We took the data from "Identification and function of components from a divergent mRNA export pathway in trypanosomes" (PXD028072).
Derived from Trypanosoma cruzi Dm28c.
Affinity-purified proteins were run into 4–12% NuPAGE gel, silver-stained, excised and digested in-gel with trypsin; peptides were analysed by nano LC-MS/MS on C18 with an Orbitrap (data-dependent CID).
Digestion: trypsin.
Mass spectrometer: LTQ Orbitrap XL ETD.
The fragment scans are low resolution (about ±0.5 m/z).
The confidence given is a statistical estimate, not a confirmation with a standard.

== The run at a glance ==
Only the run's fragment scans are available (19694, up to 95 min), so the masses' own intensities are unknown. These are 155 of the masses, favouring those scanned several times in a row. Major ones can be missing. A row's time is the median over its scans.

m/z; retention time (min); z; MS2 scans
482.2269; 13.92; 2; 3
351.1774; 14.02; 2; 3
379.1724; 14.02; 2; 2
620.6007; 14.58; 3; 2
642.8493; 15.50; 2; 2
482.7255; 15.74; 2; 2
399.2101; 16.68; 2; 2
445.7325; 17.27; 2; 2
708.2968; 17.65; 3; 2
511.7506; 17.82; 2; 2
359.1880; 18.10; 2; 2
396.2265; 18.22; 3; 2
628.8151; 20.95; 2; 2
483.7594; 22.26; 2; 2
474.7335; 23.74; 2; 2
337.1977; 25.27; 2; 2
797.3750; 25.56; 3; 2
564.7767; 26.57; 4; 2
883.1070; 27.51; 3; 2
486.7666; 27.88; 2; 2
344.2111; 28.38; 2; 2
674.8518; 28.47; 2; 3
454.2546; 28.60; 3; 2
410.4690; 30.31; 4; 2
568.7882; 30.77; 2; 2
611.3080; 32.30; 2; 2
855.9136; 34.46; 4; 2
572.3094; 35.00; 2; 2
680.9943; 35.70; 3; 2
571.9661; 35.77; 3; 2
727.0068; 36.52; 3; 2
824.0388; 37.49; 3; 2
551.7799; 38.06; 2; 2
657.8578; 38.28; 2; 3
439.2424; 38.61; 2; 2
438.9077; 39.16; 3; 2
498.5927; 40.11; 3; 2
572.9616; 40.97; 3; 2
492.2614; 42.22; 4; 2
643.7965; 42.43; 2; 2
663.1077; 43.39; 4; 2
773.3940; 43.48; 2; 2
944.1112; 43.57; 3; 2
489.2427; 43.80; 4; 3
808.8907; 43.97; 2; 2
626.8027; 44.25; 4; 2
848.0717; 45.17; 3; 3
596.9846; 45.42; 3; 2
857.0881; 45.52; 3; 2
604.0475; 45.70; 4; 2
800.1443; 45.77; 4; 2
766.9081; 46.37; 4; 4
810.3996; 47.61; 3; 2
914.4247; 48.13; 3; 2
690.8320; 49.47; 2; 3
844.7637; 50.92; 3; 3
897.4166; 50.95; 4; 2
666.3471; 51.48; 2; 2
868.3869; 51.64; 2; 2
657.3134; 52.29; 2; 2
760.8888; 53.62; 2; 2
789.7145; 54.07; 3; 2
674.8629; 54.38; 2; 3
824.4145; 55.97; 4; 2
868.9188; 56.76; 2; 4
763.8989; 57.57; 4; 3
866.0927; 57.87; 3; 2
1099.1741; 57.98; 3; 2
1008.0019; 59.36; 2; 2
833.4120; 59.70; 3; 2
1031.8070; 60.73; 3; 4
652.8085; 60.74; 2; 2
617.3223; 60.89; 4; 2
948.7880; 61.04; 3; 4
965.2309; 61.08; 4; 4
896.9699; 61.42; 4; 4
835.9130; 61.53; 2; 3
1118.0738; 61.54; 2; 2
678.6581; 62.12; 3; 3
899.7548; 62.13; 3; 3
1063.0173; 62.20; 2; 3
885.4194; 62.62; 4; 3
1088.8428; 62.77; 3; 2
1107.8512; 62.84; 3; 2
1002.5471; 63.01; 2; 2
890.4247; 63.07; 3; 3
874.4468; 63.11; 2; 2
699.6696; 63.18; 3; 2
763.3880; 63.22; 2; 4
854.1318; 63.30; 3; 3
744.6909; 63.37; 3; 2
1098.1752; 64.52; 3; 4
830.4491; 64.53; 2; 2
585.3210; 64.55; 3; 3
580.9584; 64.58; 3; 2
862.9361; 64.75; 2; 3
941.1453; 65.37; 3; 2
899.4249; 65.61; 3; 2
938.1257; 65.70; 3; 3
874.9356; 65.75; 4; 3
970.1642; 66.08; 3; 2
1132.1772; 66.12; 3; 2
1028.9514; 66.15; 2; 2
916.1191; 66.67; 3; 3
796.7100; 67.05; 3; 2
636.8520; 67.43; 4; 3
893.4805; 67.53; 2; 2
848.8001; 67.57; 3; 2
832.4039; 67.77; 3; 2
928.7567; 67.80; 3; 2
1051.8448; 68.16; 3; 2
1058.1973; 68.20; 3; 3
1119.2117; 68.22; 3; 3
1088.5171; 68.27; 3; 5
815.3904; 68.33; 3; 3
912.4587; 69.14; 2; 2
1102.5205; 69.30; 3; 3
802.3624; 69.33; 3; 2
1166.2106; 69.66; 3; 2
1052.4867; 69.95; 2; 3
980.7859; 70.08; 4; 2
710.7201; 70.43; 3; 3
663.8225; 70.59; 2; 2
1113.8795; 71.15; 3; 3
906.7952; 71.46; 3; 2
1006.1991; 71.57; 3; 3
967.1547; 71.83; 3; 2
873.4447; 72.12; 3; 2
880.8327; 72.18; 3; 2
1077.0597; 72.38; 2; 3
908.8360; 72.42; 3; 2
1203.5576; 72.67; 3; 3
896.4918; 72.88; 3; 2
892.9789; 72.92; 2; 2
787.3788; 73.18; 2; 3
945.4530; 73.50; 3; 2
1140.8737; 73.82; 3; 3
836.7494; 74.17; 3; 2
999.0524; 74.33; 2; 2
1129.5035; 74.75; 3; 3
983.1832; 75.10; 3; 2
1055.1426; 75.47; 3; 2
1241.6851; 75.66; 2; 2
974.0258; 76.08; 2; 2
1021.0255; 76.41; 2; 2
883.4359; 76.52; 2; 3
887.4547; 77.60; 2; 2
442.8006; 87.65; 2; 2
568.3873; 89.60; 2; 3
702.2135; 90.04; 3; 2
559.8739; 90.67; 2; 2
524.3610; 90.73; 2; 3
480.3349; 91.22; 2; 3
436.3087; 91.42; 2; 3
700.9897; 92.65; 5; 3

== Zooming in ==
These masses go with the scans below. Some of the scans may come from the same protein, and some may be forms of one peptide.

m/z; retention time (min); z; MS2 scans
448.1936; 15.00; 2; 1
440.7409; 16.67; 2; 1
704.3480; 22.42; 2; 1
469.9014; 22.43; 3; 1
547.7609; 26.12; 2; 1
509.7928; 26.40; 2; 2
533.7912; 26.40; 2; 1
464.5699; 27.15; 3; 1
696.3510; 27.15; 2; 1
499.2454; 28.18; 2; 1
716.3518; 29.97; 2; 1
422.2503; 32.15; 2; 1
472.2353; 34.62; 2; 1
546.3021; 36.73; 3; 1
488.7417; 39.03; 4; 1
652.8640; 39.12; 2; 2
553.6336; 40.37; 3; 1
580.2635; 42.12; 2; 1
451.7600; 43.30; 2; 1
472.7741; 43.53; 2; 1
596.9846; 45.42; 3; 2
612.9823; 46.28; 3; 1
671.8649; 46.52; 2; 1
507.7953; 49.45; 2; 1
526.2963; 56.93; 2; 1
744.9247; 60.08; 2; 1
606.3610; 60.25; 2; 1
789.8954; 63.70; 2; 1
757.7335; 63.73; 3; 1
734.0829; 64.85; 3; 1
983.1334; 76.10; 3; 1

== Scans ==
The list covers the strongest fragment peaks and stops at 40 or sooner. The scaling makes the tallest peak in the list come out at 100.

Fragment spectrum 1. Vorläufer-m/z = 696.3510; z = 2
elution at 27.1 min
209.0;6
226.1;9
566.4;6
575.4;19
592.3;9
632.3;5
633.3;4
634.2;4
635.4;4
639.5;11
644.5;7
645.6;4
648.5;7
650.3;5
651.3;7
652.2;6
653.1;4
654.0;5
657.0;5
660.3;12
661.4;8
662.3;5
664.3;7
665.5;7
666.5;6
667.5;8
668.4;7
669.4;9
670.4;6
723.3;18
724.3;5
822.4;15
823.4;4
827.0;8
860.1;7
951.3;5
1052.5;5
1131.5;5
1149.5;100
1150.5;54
What each peak is:
592.3  y6
723.3  y7
822.4  y8
951.3  y9
1052.5  y10
1149.5  y11
575.4  y11(2+)
639.5  y12(2+)
669.4  b6
1131.5  y11-H2O
226.1  b2-NH3
651.3  b6-H2O
724.3  y7 isotope
823.4  y8 isotope
1150.5  y11 isotope
Peptide: NKPTEVMTATGSR
Probability: 0.99
Protein: Prohibitin (TCDM_03718, V5DJR3)

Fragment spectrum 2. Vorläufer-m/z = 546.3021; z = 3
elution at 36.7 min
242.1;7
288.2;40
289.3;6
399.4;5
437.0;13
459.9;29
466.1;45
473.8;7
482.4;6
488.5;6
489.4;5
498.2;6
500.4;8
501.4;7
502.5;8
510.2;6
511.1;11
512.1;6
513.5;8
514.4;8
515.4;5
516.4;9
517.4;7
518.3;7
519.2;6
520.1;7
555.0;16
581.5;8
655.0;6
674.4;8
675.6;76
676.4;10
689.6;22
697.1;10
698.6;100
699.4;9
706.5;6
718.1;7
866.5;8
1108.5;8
What each peak is:
288.2  y2
516.4  y4
674.4  y6
581.5  y11(2+)
698.6  y13(2+)
466.1  y13(3+)
242.1  b2
482.4  b9(2+)
511.1  b10(2+)
675.6  b13(2+)
498.2  y4-H2O
689.6  y13-H2O(2+)
Peptide: LQPHGPVPHGTLDIR
Probability: 0.90
Protein: Aminoglycoside phosphotransferase domain-containing protein (TCDM_08893, V5BFW1)

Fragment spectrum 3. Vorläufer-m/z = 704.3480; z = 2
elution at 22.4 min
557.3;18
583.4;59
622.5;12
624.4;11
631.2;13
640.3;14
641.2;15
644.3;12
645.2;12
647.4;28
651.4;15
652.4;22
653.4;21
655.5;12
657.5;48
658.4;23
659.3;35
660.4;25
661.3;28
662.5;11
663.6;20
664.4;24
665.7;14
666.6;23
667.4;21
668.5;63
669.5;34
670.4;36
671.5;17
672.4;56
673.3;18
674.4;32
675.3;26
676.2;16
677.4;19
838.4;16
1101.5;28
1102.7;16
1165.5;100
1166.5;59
Relative to scan 1, the neutral mass is about 15.99 Da heavier. Moved by the same mass, divided by the ion's charge: scan 1's y8 to 838.4, y11 to 1165.5, y11(2+) to 583.4, y12(2+) to 647.4.
What each peak is:
838.4  y8
1165.5  y11
583.4  y11(2+)
647.4  y12(2+)
651.4  b6-H2O
652.4  b6-NH3
1166.5  y11 isotope
Peptide: NKPTEVM[Oxidation]TATGSR
Probability: 0.90
Protein: Prohibitin (TCDM_03718, V5DJR3)

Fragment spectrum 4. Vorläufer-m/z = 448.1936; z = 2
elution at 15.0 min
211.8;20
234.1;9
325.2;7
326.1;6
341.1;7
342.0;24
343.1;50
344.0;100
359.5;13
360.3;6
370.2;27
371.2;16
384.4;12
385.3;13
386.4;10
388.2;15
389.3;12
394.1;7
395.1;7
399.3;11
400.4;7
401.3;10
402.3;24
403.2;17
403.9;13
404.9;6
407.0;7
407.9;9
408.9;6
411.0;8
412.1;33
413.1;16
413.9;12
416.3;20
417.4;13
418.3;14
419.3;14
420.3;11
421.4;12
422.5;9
What each peak is: no assignments
Peptide: no reliable match

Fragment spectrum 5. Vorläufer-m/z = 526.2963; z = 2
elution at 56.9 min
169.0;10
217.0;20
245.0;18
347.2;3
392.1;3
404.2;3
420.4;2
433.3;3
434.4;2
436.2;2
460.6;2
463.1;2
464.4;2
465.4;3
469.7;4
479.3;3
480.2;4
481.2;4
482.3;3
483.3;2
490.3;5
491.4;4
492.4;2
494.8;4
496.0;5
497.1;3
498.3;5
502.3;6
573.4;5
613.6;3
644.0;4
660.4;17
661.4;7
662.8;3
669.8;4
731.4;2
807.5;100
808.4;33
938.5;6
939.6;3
What each peak is:
502.3  y4
573.4  y5
660.4  y6
807.5  y7
938.5  y8
245.0  b2
392.1  b3
479.3  b4
217.0  a2
808.4  y7 isotope
939.6  y8 isotope
Peptide: IMFSAELLK
Probability: 0.99
Protein: Choline transporter-like protein (TCDM_06579, V5AWF7)

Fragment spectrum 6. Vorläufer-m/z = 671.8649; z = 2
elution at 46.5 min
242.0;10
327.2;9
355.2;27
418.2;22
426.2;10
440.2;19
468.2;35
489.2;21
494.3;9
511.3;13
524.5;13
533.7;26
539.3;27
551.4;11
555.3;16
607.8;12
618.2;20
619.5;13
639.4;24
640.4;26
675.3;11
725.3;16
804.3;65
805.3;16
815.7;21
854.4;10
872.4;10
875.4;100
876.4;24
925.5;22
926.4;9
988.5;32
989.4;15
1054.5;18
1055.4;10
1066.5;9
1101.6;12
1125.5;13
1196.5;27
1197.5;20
What each peak is:
418.2  y4
489.2  y5
618.2  y6
675.3  y7
804.3  y8
875.4  y9
988.5  y10
1101.6  y11
551.4  y11(2+)
607.8  y12(2+)
242.0  b3
355.2  b4
468.2  b5
539.3  b6
725.3  b8
854.4  b9
925.5  b10
1054.5  b11
1125.5  b12
1196.5  b13
327.2  a4
440.2  a5
511.3  a6
805.3  y8 isotope
876.4  y9 isotope
926.4  b10 isotope
989.4  y10 isotope
1055.4  b11 isotope
1197.5  b13 isotope
Peptide: GAILLAEGEAEAAK
Probability: 0.99
Protein: Prohibitin (TCDM_03718, V5DJR3)

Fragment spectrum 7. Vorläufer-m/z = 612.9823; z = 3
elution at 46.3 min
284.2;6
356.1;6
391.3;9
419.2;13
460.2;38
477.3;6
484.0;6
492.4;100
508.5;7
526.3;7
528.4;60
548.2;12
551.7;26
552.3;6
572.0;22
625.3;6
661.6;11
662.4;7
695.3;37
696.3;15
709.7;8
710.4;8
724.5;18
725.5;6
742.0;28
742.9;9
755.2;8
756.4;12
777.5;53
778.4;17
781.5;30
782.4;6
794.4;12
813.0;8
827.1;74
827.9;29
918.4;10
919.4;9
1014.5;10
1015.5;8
What each peak is:
419.2  y3
548.2  y4
695.3  y5
794.4  y6
572.0  b12(2+)
710.4  b14(2+)
696.3  y5 isotope
Peptide: KPGFATSSGPIVFEPM[Oxidation]R
Probability: 0.90
Protein: Aminoglycoside phosphotransferase domain-containing protein (TCDM_08893, V5BFW1)

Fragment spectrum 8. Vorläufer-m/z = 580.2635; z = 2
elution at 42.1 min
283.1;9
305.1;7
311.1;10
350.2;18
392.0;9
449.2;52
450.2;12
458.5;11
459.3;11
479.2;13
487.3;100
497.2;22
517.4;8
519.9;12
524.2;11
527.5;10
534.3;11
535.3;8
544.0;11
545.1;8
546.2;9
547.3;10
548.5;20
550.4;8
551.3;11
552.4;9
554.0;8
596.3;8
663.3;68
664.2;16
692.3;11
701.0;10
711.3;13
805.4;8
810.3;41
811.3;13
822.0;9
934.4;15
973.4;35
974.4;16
What each peak is:
392.0  y3
449.2  y4
663.3  y6
810.3  y7
973.4  y8
487.3  y8(2+)
350.2  b3
497.2  b4
596.3  b5
711.3  b6
546.2  y5-H2O
479.2  b4-H2O
450.2  y4 isotope
664.2  y6 isotope
811.3  y7 isotope
974.4  y8 isotope
Peptide: SVYFVDGGC[Carbamidomethyl]R
Probability: 0.99
Protein: Prohibitin (TCDM_03718, V5DJR3)

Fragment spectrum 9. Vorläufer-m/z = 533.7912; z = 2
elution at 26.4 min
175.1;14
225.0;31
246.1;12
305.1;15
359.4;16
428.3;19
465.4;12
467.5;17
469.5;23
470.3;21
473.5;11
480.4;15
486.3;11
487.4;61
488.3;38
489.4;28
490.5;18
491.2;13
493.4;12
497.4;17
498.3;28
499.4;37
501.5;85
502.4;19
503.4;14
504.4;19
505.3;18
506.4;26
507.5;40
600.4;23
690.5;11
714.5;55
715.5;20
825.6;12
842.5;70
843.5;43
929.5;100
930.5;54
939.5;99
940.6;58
What each peak is:
175.1  y1
246.1  y2
359.4  y3
487.4  y4
600.4  y5
714.5  y6
842.5  y7
929.5  y8
465.4  y8(2+)
225.0  b2
690.5  b6-H2O
715.5  y6 isotope
843.5  y7 isotope
930.5  y8 isotope
Peptide: HSQNLQLAR
Probability: 0.99
Protein: Aminoglycoside phosphotransferase domain-containing protein (TCDM_08893, V5BFW1)

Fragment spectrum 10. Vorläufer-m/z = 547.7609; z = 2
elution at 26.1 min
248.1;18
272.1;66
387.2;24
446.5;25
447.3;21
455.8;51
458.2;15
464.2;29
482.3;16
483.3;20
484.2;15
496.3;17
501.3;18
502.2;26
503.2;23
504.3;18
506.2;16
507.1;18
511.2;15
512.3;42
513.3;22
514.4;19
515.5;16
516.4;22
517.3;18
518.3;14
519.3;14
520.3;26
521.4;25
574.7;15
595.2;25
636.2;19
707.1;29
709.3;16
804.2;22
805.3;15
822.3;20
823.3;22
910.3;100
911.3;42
What each peak is:
248.1  y2
464.2  y4
595.2  y5
709.3  y6
823.3  y7
910.3  y8
455.8  y8(2+)
512.3  y9(2+)
272.1  b3
482.3  b5-H2O
483.3  b5-NH3
911.3  y8 isotope
Peptide: ALSNNMSETK
Probability: 0.99
Protein: Aminoglycoside phosphotransferase domain-containing protein (TCDM_08893, V5BFW1)

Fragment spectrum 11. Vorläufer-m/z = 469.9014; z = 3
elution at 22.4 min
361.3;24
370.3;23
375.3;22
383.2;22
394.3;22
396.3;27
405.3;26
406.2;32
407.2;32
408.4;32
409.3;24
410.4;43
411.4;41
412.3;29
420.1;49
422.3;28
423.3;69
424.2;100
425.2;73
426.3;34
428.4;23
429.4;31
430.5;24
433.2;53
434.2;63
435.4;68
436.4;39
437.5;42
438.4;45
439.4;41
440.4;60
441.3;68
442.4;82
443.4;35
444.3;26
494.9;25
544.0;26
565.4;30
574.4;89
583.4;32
What each peak is:
370.3  y7(2+)
583.4  y11(2+)
441.3  b4
494.9  b9(2+)
420.1  y4 or y8(2+)
Peptide: NKPTEVM[Oxidation]TATGSR
Probability: 0.90
Protein: Prohibitin (TCDM_03718, V5DJR3)

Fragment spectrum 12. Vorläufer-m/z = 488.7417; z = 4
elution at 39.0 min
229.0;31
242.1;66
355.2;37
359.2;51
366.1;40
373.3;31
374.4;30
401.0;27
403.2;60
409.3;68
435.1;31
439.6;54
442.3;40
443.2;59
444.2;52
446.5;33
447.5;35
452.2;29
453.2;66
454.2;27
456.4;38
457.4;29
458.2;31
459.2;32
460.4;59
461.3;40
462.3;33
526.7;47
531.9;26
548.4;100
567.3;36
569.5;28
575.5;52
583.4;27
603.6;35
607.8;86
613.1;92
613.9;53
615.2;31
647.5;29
What each peak is:
359.2  y3
567.3  y5
548.4  y9(2+)
613.1  y10(2+)
229.0  b2
615.2  b5
569.5  y14-H2O(3+)
Peptide: NNKEELEFMHIAHPSR
Probability: 0.90
Protein: Aminoglycoside phosphotransferase domain-containing protein (TCDM_08893, V5BFW1)

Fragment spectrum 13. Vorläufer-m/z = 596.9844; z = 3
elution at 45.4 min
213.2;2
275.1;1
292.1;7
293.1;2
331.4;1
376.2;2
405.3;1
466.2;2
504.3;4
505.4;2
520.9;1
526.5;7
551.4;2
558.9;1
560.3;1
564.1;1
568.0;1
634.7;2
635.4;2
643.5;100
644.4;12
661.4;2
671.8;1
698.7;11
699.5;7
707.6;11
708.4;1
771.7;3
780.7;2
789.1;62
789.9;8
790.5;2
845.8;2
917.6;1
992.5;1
What each peak is:
643.5  y11(2+)
707.6  y12(2+)
789.1  y13(2+)
526.5  y13(3+)
845.8  y14(2+)
504.3  b4
698.7  y12-H2O(2+) or y12-NH3(2+)
Peptide: VLYQPSVNNLSHVYR
Probability: 0.90
Protein: Prohibitin (TCDM_03718, V5DJR3)

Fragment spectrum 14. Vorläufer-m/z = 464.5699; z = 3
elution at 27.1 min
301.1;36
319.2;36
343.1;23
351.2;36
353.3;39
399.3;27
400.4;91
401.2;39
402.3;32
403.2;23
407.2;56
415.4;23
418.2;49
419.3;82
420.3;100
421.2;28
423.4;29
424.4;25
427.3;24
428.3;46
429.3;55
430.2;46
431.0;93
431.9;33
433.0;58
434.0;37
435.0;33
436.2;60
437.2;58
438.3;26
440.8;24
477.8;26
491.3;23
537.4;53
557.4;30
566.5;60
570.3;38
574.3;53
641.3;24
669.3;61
What each peak is:
319.2  y3
420.3  y4
491.3  y5
570.3  b5
669.3  b6
537.4  b10(2+)
477.8  b9-H2O(2+)
421.2  y4 isotope
Peptide: NKPTEVMTATGSR
Probability: 0.99
Protein: Prohibitin (TCDM_03718, V5DJR3)

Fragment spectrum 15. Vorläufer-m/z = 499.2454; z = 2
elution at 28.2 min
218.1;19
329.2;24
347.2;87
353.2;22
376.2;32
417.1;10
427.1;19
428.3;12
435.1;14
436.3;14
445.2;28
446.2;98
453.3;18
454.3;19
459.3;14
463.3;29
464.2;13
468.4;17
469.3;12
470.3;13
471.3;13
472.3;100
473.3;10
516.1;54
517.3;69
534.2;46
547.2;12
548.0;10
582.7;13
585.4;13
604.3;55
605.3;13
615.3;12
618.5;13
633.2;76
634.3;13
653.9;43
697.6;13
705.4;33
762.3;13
What each peak is:
218.1  y2
347.2  y3
446.2  y4
517.3  y5
604.3  y6
705.4  y7
353.2  y7(2+)
329.2  y3-H2O
376.2  b3-H2O
463.3  b4-H2O
534.2  b5-H2O
633.2  b6-H2O
762.3  b7-H2O
605.3  y6 isotope
634.3  b6-H2O isotope
Peptide: EYTSAVEAK
Probability: 0.99
Protein: Prohibitin (TCDM_03718, V5DJR3)

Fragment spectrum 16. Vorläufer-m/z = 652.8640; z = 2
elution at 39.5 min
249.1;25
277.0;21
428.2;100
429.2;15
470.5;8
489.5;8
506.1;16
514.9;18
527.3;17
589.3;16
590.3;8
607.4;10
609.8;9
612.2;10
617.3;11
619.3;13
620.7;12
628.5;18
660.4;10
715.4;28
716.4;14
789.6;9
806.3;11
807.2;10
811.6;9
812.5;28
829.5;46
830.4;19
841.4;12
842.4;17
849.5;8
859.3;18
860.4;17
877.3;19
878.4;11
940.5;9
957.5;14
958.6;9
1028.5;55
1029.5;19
What each peak is:
428.2  y4
527.3  y5
715.4  y7
829.5  y8
957.5  y9
1028.5  y10
514.9  y10(2+)
277.0  b2
590.3  b5
877.3  b8
859.3  b8-H2O
249.1  a2
429.2  y4 isotope
716.4  y7 isotope
830.4  y8 isotope
878.4  b8 isotope
958.6  y9 isotope
1029.5  y10 isotope
Peptide: YLAQNSTVPIAK
Probability: 0.99
Protein: Aminoglycoside phosphotransferase domain-containing protein (TCDM_08893, V5BFW1)

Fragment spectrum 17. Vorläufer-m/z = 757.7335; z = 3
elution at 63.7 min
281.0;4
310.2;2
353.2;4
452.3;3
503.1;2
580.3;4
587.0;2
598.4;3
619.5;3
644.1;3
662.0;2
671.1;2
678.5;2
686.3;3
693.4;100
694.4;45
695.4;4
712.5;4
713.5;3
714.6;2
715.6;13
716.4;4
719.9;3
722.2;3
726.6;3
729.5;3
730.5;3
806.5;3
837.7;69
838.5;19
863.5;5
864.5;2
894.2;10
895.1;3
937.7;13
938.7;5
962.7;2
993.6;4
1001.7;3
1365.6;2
What each peak is:
310.2  y2
863.5  y7
715.6  y12(2+)
837.7  y14(2+)
894.2  y15(2+)
937.7  y16(2+)
1001.7  y17(2+)
598.4  b6
580.3  b6-H2O
678.5  b7-NH3
864.5  y7 isotope
Peptide: LGVQSIPFPEQLVMIHGDYK
Probability: 0.99
Protein: Aminoglycoside phosphotransferase domain-containing protein (TCDM_08893, V5BFW1)

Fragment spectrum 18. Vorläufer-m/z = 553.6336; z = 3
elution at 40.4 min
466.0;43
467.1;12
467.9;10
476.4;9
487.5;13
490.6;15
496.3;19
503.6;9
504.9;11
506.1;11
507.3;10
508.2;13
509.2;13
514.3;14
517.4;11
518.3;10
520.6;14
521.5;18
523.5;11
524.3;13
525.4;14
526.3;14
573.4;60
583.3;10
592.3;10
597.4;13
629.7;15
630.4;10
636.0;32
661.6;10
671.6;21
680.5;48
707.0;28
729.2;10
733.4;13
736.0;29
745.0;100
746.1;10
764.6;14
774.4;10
What each peak is:
466.0  y8(2+)
573.4  y10(2+)
745.0  y13(2+)
514.3  b5
490.6  b9(2+)
597.4  b11(2+)
680.5  y6 or y12(2+)
Peptide: AVETLSQIHDVPPPR
Probability: 0.90
Protein: Aminoglycoside phosphotransferase domain-containing protein (TCDM_08893, V5BFW1)

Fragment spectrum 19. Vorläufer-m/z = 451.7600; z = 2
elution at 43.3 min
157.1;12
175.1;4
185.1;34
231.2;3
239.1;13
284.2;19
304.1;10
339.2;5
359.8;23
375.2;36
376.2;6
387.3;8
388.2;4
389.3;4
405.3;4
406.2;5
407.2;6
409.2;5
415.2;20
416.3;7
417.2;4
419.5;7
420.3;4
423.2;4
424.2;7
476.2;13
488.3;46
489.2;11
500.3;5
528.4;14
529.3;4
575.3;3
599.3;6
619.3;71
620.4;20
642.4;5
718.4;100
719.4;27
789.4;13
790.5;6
What each peak is:
175.1  y1
304.1  y2
375.2  y3
488.3  y4
619.3  y5
718.4  y6
359.8  y6(2+)
789.4  y7
185.1  b2
284.2  b3
415.2  b4
528.4  b5
599.3  b6
387.3  a4
500.3  a5
157.1  a2 or y1-H2O
376.2  y3 isotope
416.3  b4 isotope
489.2  y4 isotope
529.3  b5 isotope
620.4  y5 isotope
719.4  y6 isotope
790.5  y7 isotope
Peptide: IAVMLAER
Probability: 0.99
Protein: Prohibitin (TCDM_03718, V5DJR3)

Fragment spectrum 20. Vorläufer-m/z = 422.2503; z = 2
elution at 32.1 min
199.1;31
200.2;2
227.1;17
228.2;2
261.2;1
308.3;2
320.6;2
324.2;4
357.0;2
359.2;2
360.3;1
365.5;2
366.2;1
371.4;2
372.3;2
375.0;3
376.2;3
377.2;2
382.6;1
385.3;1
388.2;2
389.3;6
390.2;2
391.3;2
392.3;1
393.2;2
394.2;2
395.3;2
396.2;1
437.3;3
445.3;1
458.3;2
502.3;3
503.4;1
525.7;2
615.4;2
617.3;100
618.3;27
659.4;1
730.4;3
What each peak is: no assignments
Peptide: not identified

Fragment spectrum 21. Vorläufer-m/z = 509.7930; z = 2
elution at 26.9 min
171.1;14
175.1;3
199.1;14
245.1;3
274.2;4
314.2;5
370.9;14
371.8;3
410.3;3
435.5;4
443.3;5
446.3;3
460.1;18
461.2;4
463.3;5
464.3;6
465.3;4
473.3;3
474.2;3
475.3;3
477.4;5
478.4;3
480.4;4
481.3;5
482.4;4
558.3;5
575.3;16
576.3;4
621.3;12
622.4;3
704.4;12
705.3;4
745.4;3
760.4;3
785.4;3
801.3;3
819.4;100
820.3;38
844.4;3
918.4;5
What each peak is:
175.1  y1
274.2  y2
621.3  y5
745.4  b6
844.4  b7
760.4  y6-NH3
477.4  b4-H2O
622.4  y5 isotope
Peptide: IQRPYSVR
Probability: 0.50
Other candidates: something unlisted 0.50
Protein: Aminoglycoside phosphotransferase domain-containing protein (TCDM_08893, V5BFW1), if the peptide is right

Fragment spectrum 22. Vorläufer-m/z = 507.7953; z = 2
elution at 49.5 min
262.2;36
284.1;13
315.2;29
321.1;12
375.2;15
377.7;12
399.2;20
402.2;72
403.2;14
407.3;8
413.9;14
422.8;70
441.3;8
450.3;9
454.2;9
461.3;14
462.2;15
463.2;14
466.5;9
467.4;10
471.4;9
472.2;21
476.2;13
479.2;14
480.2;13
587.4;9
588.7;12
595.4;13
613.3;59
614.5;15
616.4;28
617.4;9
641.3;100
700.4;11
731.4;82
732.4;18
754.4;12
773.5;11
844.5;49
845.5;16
What each peak is:
315.2  y3
402.2  y4
616.4  y6
731.4  y7
844.5  y8
422.8  y8(2+)
479.2  y9(2+)
284.1  b3
399.2  b4
613.3  b6
700.4  b7
595.4  b6-H2O
403.2  y4 isotope
614.5  b6 isotope
617.4  y6 isotope
732.4  y7 isotope
845.5  y8 isotope
Peptide: GLIDLTSPAK
Probability: 0.99
Protein: NAA35-like TPR repeats domain-containing protein (TCDM_09229, V5D6H5)

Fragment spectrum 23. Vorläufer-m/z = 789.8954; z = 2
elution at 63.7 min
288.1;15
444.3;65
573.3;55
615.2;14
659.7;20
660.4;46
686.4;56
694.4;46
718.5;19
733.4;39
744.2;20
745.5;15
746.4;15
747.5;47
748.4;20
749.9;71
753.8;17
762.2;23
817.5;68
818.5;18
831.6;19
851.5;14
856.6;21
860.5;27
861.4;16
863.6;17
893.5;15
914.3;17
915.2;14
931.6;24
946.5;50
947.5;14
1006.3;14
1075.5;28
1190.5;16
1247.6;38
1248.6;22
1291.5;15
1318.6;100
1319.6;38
What each peak is:
288.1  y2
444.3  y4
573.3  y5
686.4  y6
817.5  y7
946.5  y8
1075.5  y9
1190.5  y10
1247.6  y11
1318.6  y12
733.4  y13(2+)
762.2  b7
893.5  b8
1006.3  b9
1291.5  b12
744.2  b7-H2O
615.2  b6-H2O or y11-H2O(2+)
818.5  y7 isotope
947.5  y8 isotope
1248.6  y11 isotope
1319.6  y12 isotope
Peptide: IFAGDEEMLEGVLR
Probability: 0.99
Protein: NAA35-like TPR repeats domain-containing protein (TCDM_09229, V5D6H5)

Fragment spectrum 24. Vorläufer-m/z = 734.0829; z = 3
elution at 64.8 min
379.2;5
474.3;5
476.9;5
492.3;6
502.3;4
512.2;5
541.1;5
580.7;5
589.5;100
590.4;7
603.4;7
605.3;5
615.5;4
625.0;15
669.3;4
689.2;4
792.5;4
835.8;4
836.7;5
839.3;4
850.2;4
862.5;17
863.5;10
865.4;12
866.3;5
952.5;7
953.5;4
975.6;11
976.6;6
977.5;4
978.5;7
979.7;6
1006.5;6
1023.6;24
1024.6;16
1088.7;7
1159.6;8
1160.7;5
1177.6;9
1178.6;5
What each peak is:
502.3  y4
615.5  y5
492.3  y9(2+)
541.1  y10(2+)
1177.6  y11
589.5  y11(2+)
625.0  y12(2+)
669.3  b6
839.3  b8
952.5  b9
1023.6  b10
850.2  b17(2+)
1159.6  y11-H2O
953.5  b9 isotope
1024.6  b10 isotope
1160.7  y11-H2O isotope
1178.6  y11 isotope
Peptide: AQIENLGLLAPPPATVIPETR
Probability: 0.90
Protein: NAA35-like TPR repeats domain-containing protein (TCDM_09229, V5D6H5)

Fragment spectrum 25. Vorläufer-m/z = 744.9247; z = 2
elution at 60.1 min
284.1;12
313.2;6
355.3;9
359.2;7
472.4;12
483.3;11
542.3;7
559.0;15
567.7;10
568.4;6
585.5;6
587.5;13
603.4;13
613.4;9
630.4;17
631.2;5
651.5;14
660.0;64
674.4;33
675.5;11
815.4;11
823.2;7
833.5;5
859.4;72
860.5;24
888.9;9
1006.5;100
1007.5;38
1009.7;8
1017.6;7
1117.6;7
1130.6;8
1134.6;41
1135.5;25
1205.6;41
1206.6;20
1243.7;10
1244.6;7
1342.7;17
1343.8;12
What each peak is:
359.2  y3
472.4  y4
587.5  y5
674.4  y6
859.4  y8
1006.5  y9
1134.6  y10
567.7  y10(2+)
1205.6  y11
603.4  y11(2+)
660.0  y12(2+)
284.1  b3
355.3  b4
483.3  b5
630.4  b6
815.4  b8
1017.6  b10
1130.6  b11
1243.7  b12
1342.7  b13
1117.6  y10-NH3
559.0  y10-H2O(2+)
613.4  b6-NH3
631.2  b6 isotope
675.5  y6 isotope
860.5  y8 isotope
1007.5  y9 isotope
1135.5  y10 isotope
1206.6  y11 isotope
1244.6  b12 isotope
1343.8  b13 isotope
Peptide: AVIAQFNASDLLVK
Probability: 0.99
Protein: Prohibitin (TCDM_03718, V5DJR3)

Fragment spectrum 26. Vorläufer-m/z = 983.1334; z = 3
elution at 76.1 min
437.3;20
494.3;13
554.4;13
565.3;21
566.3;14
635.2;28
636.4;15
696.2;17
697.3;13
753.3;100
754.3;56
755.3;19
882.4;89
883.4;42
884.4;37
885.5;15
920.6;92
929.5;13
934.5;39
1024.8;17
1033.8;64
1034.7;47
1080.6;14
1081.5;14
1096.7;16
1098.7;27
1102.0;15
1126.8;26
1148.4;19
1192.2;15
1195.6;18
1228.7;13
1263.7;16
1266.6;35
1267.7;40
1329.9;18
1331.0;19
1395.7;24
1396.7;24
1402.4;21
What each peak is: no assignments
Peptide: no peptide assigned

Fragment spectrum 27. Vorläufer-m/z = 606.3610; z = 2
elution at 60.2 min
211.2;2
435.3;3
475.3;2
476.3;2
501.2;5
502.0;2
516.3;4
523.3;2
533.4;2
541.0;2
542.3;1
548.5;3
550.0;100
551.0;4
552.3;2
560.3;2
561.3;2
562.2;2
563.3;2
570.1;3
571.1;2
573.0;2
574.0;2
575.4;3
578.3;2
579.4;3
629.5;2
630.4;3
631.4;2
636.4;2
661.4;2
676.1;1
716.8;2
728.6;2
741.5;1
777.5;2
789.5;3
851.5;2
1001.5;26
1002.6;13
What each peak is:
435.3  y3
548.5  y4
789.5  y6
1001.5  y8
501.2  y8(2+)
550.0  y9(2+)
211.2  b2
777.5  b7
636.4  a6
1002.6  y8 isotope
Peptide: IPPDQLIFLR
Probability: 0.99
Protein: NAA35-like TPR repeats domain-containing protein (TCDM_09229, V5D6H5)

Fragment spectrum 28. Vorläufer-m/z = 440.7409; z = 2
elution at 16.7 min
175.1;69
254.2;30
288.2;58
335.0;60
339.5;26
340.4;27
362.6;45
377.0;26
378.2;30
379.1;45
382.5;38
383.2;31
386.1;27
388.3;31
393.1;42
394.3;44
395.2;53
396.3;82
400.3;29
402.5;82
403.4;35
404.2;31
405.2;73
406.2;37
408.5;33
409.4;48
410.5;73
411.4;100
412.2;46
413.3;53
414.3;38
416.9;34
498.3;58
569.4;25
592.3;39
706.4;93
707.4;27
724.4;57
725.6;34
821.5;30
What each peak is:
175.1  y1
498.3  y4
724.4  y6
254.2  b2
383.2  b3
569.4  b5
706.4  b6
707.4  b6 isotope
725.6  y6 isotope
Peptide: RPEVSHR
Probability: 0.55
Other candidates: something unlisted 0.45
Protein: Prohibitin (TCDM_03718, V5DJR3), if the peptide is right

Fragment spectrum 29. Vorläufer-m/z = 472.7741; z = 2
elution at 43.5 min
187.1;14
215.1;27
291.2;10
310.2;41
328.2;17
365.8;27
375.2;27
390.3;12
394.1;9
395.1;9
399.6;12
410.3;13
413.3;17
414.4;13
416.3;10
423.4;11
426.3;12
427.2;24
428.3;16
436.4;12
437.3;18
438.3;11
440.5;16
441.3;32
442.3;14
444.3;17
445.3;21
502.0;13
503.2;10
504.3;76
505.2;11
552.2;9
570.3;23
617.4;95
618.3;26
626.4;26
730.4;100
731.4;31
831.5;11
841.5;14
What each peak is:
375.2  y3
504.3  y4
617.4  y5
730.4  y6
365.8  y6(2+)
831.5  y7
416.3  y7(2+)
215.1  b2
328.2  b3
441.3  b4
570.3  b5
310.2  b3-H2O
423.4  b4-H2O
552.2  b5-H2O
187.1  a2
413.3  a4
505.2  y4 isotope
618.3  y5 isotope
731.4  y6 isotope
Peptide: LTILEAER
Probability: 0.99
Protein: NAA35-like TPR repeats domain-containing protein (TCDM_09229, V5D6H5)

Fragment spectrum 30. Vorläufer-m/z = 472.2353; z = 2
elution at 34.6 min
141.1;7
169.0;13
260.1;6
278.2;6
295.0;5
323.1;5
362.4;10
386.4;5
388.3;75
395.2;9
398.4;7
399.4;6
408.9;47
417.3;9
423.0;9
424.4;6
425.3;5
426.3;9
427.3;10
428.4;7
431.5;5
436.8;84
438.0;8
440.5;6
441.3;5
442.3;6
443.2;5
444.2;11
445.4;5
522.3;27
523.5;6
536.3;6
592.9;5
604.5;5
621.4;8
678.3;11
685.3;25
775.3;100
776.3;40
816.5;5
What each peak is:
621.4  y5
678.3  y6
775.3  y7
388.3  y7(2+)
436.8  y8(2+)
169.0  b2
323.1  b4
141.1  a2
776.3  y7 isotope
Peptide: APPGPDFSR
Probability: 0.99
Protein: Prohibitin (TCDM_03718, V5DJR3)

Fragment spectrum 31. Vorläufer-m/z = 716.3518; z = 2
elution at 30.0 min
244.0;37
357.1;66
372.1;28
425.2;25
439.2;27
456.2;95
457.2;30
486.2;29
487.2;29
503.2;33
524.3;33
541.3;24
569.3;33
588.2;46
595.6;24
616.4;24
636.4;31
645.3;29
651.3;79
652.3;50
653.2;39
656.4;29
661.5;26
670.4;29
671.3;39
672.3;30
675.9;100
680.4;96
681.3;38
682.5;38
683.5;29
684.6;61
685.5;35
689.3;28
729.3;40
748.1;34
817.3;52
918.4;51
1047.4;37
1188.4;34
What each peak is:
244.0  y2
372.1  y3
487.2  y4
588.2  y5
817.3  y7
918.4  y8
1047.4  y9
524.3  y9(2+)
645.3  y11(2+)
1188.4  b11
357.1  a4
486.2  a5
Peptide: AALEETTQTDQPK
Probability: 0.98
Protein: RRM domain-containing protein (TCDM_14000, V5BV73)

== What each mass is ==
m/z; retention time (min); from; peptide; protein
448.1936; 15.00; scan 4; unknown; -
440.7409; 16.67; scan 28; RPEVSHR (uncertain); Prohibitin (V5DJR3), if the peptide is right
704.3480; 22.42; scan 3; NKPTEVM[Oxidation]TATGSR; Prohibitin (V5DJR3)
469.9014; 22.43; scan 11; NKPTEVM[Oxidation]TATGSR; Prohibitin (V5DJR3)
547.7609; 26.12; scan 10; ALSNNMSETK; Aminoglycoside phosphotransferase domain-containing protein (V5BFW1)
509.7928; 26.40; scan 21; IQRPYSVR (only a guess); Aminoglycoside phosphotransferase domain-containing protein (V5BFW1), if the peptide is right
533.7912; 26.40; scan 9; HSQNLQLAR; Aminoglycoside phosphotransferase domain-containing protein (V5BFW1)
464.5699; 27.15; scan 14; NKPTEVMTATGSR; Prohibitin (V5DJR3)
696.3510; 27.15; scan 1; NKPTEVMTATGSR; Prohibitin (V5DJR3)
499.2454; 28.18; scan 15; EYTSAVEAK; Prohibitin (V5DJR3)
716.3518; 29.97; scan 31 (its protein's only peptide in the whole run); AALEETTQTDQPK; RRM domain-containing protein (V5BV73) (rests on one peptide)
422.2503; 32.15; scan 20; unknown; -
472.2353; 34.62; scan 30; APPGPDFSR; Prohibitin (V5DJR3)
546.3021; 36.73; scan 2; LQPHGPVPHGTLDIR; Aminoglycoside phosphotransferase domain-containing protein (V5BFW1)
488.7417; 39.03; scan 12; NNKEELEFMHIAHPSR; Aminoglycoside phosphotransferase domain-containing protein (V5BFW1)
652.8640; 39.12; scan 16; YLAQNSTVPIAK; Aminoglycoside phosphotransferase domain-containing protein (V5BFW1)
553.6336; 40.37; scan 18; AVETLSQIHDVPPPR; Aminoglycoside phosphotransferase domain-containing protein (V5BFW1)
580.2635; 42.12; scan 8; SVYFVDGGC[Carbamidomethyl]R; Prohibitin (V5DJR3)
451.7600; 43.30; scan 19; IAVMLAER; Prohibitin (V5DJR3)
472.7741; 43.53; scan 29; LTILEAER; NAA35-like TPR repeats domain-containing protein (V5D6H5)
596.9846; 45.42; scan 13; VLYQPSVNNLSHVYR; Prohibitin (V5DJR3)
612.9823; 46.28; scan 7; KPGFATSSGPIVFEPM[Oxidation]R; Aminoglycoside phosphotransferase domain-containing protein (V5BFW1)
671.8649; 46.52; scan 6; GAILLAEGEAEAAK; Prohibitin (V5DJR3)
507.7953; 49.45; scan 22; GLIDLTSPAK; NAA35-like TPR repeats domain-containing protein (V5D6H5)
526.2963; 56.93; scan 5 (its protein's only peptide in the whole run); IMFSAELLK; Choline transporter-like protein (V5AWF7) (rests on one peptide)
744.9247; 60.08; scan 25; AVIAQFNASDLLVK; Prohibitin (V5DJR3)
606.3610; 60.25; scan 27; IPPDQLIFLR; NAA35-like TPR repeats domain-containing protein (V5D6H5)
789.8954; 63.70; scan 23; IFAGDEEMLEGVLR; NAA35-like TPR repeats domain-containing protein (V5D6H5)
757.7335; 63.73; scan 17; LGVQSIPFPEQLVMIHGDYK; Aminoglycoside phosphotransferase domain-containing protein (V5BFW1)
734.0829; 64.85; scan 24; AQIENLGLLAPPPATVIPETR; NAA35-like TPR repeats domain-containing protein (V5D6H5)
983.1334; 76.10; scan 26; unknown; -

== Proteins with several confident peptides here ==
- Scans 1, 3, 6, 8, 11, 13, 14, 15, 19, 25 and 30: 8 peptides of Prohibitin (TCDM_03718, V5DJR3). These scans cover residues 4-12, 47-56, 92-104, 115-129, 150-163, 171-178, 199-207 and 230-243 of its 306 residues. Scan 28 may belong here too.
- Scans 2, 7, 9, 10, 12, 16, 17 and 18: 8 peptides of Aminoglycoside phosphotransferase domain-containing protein (TCDM_08893, V5BFW1). These scans cover residues 110-125, 203-212, 427-452, 473-487, 495-506, 567-581 and 655-674 of its 826 residues. Scan 21 may belong here too.
- Scans 22, 23, 24, 27 and 29: 5 peptides of NAA35-like TPR repeats domain-containing protein (TCDM_09229, V5D6H5). These scans cover residues 358-371, 383-392, 515-535, 562-569 and 586-595 of its 736 residues.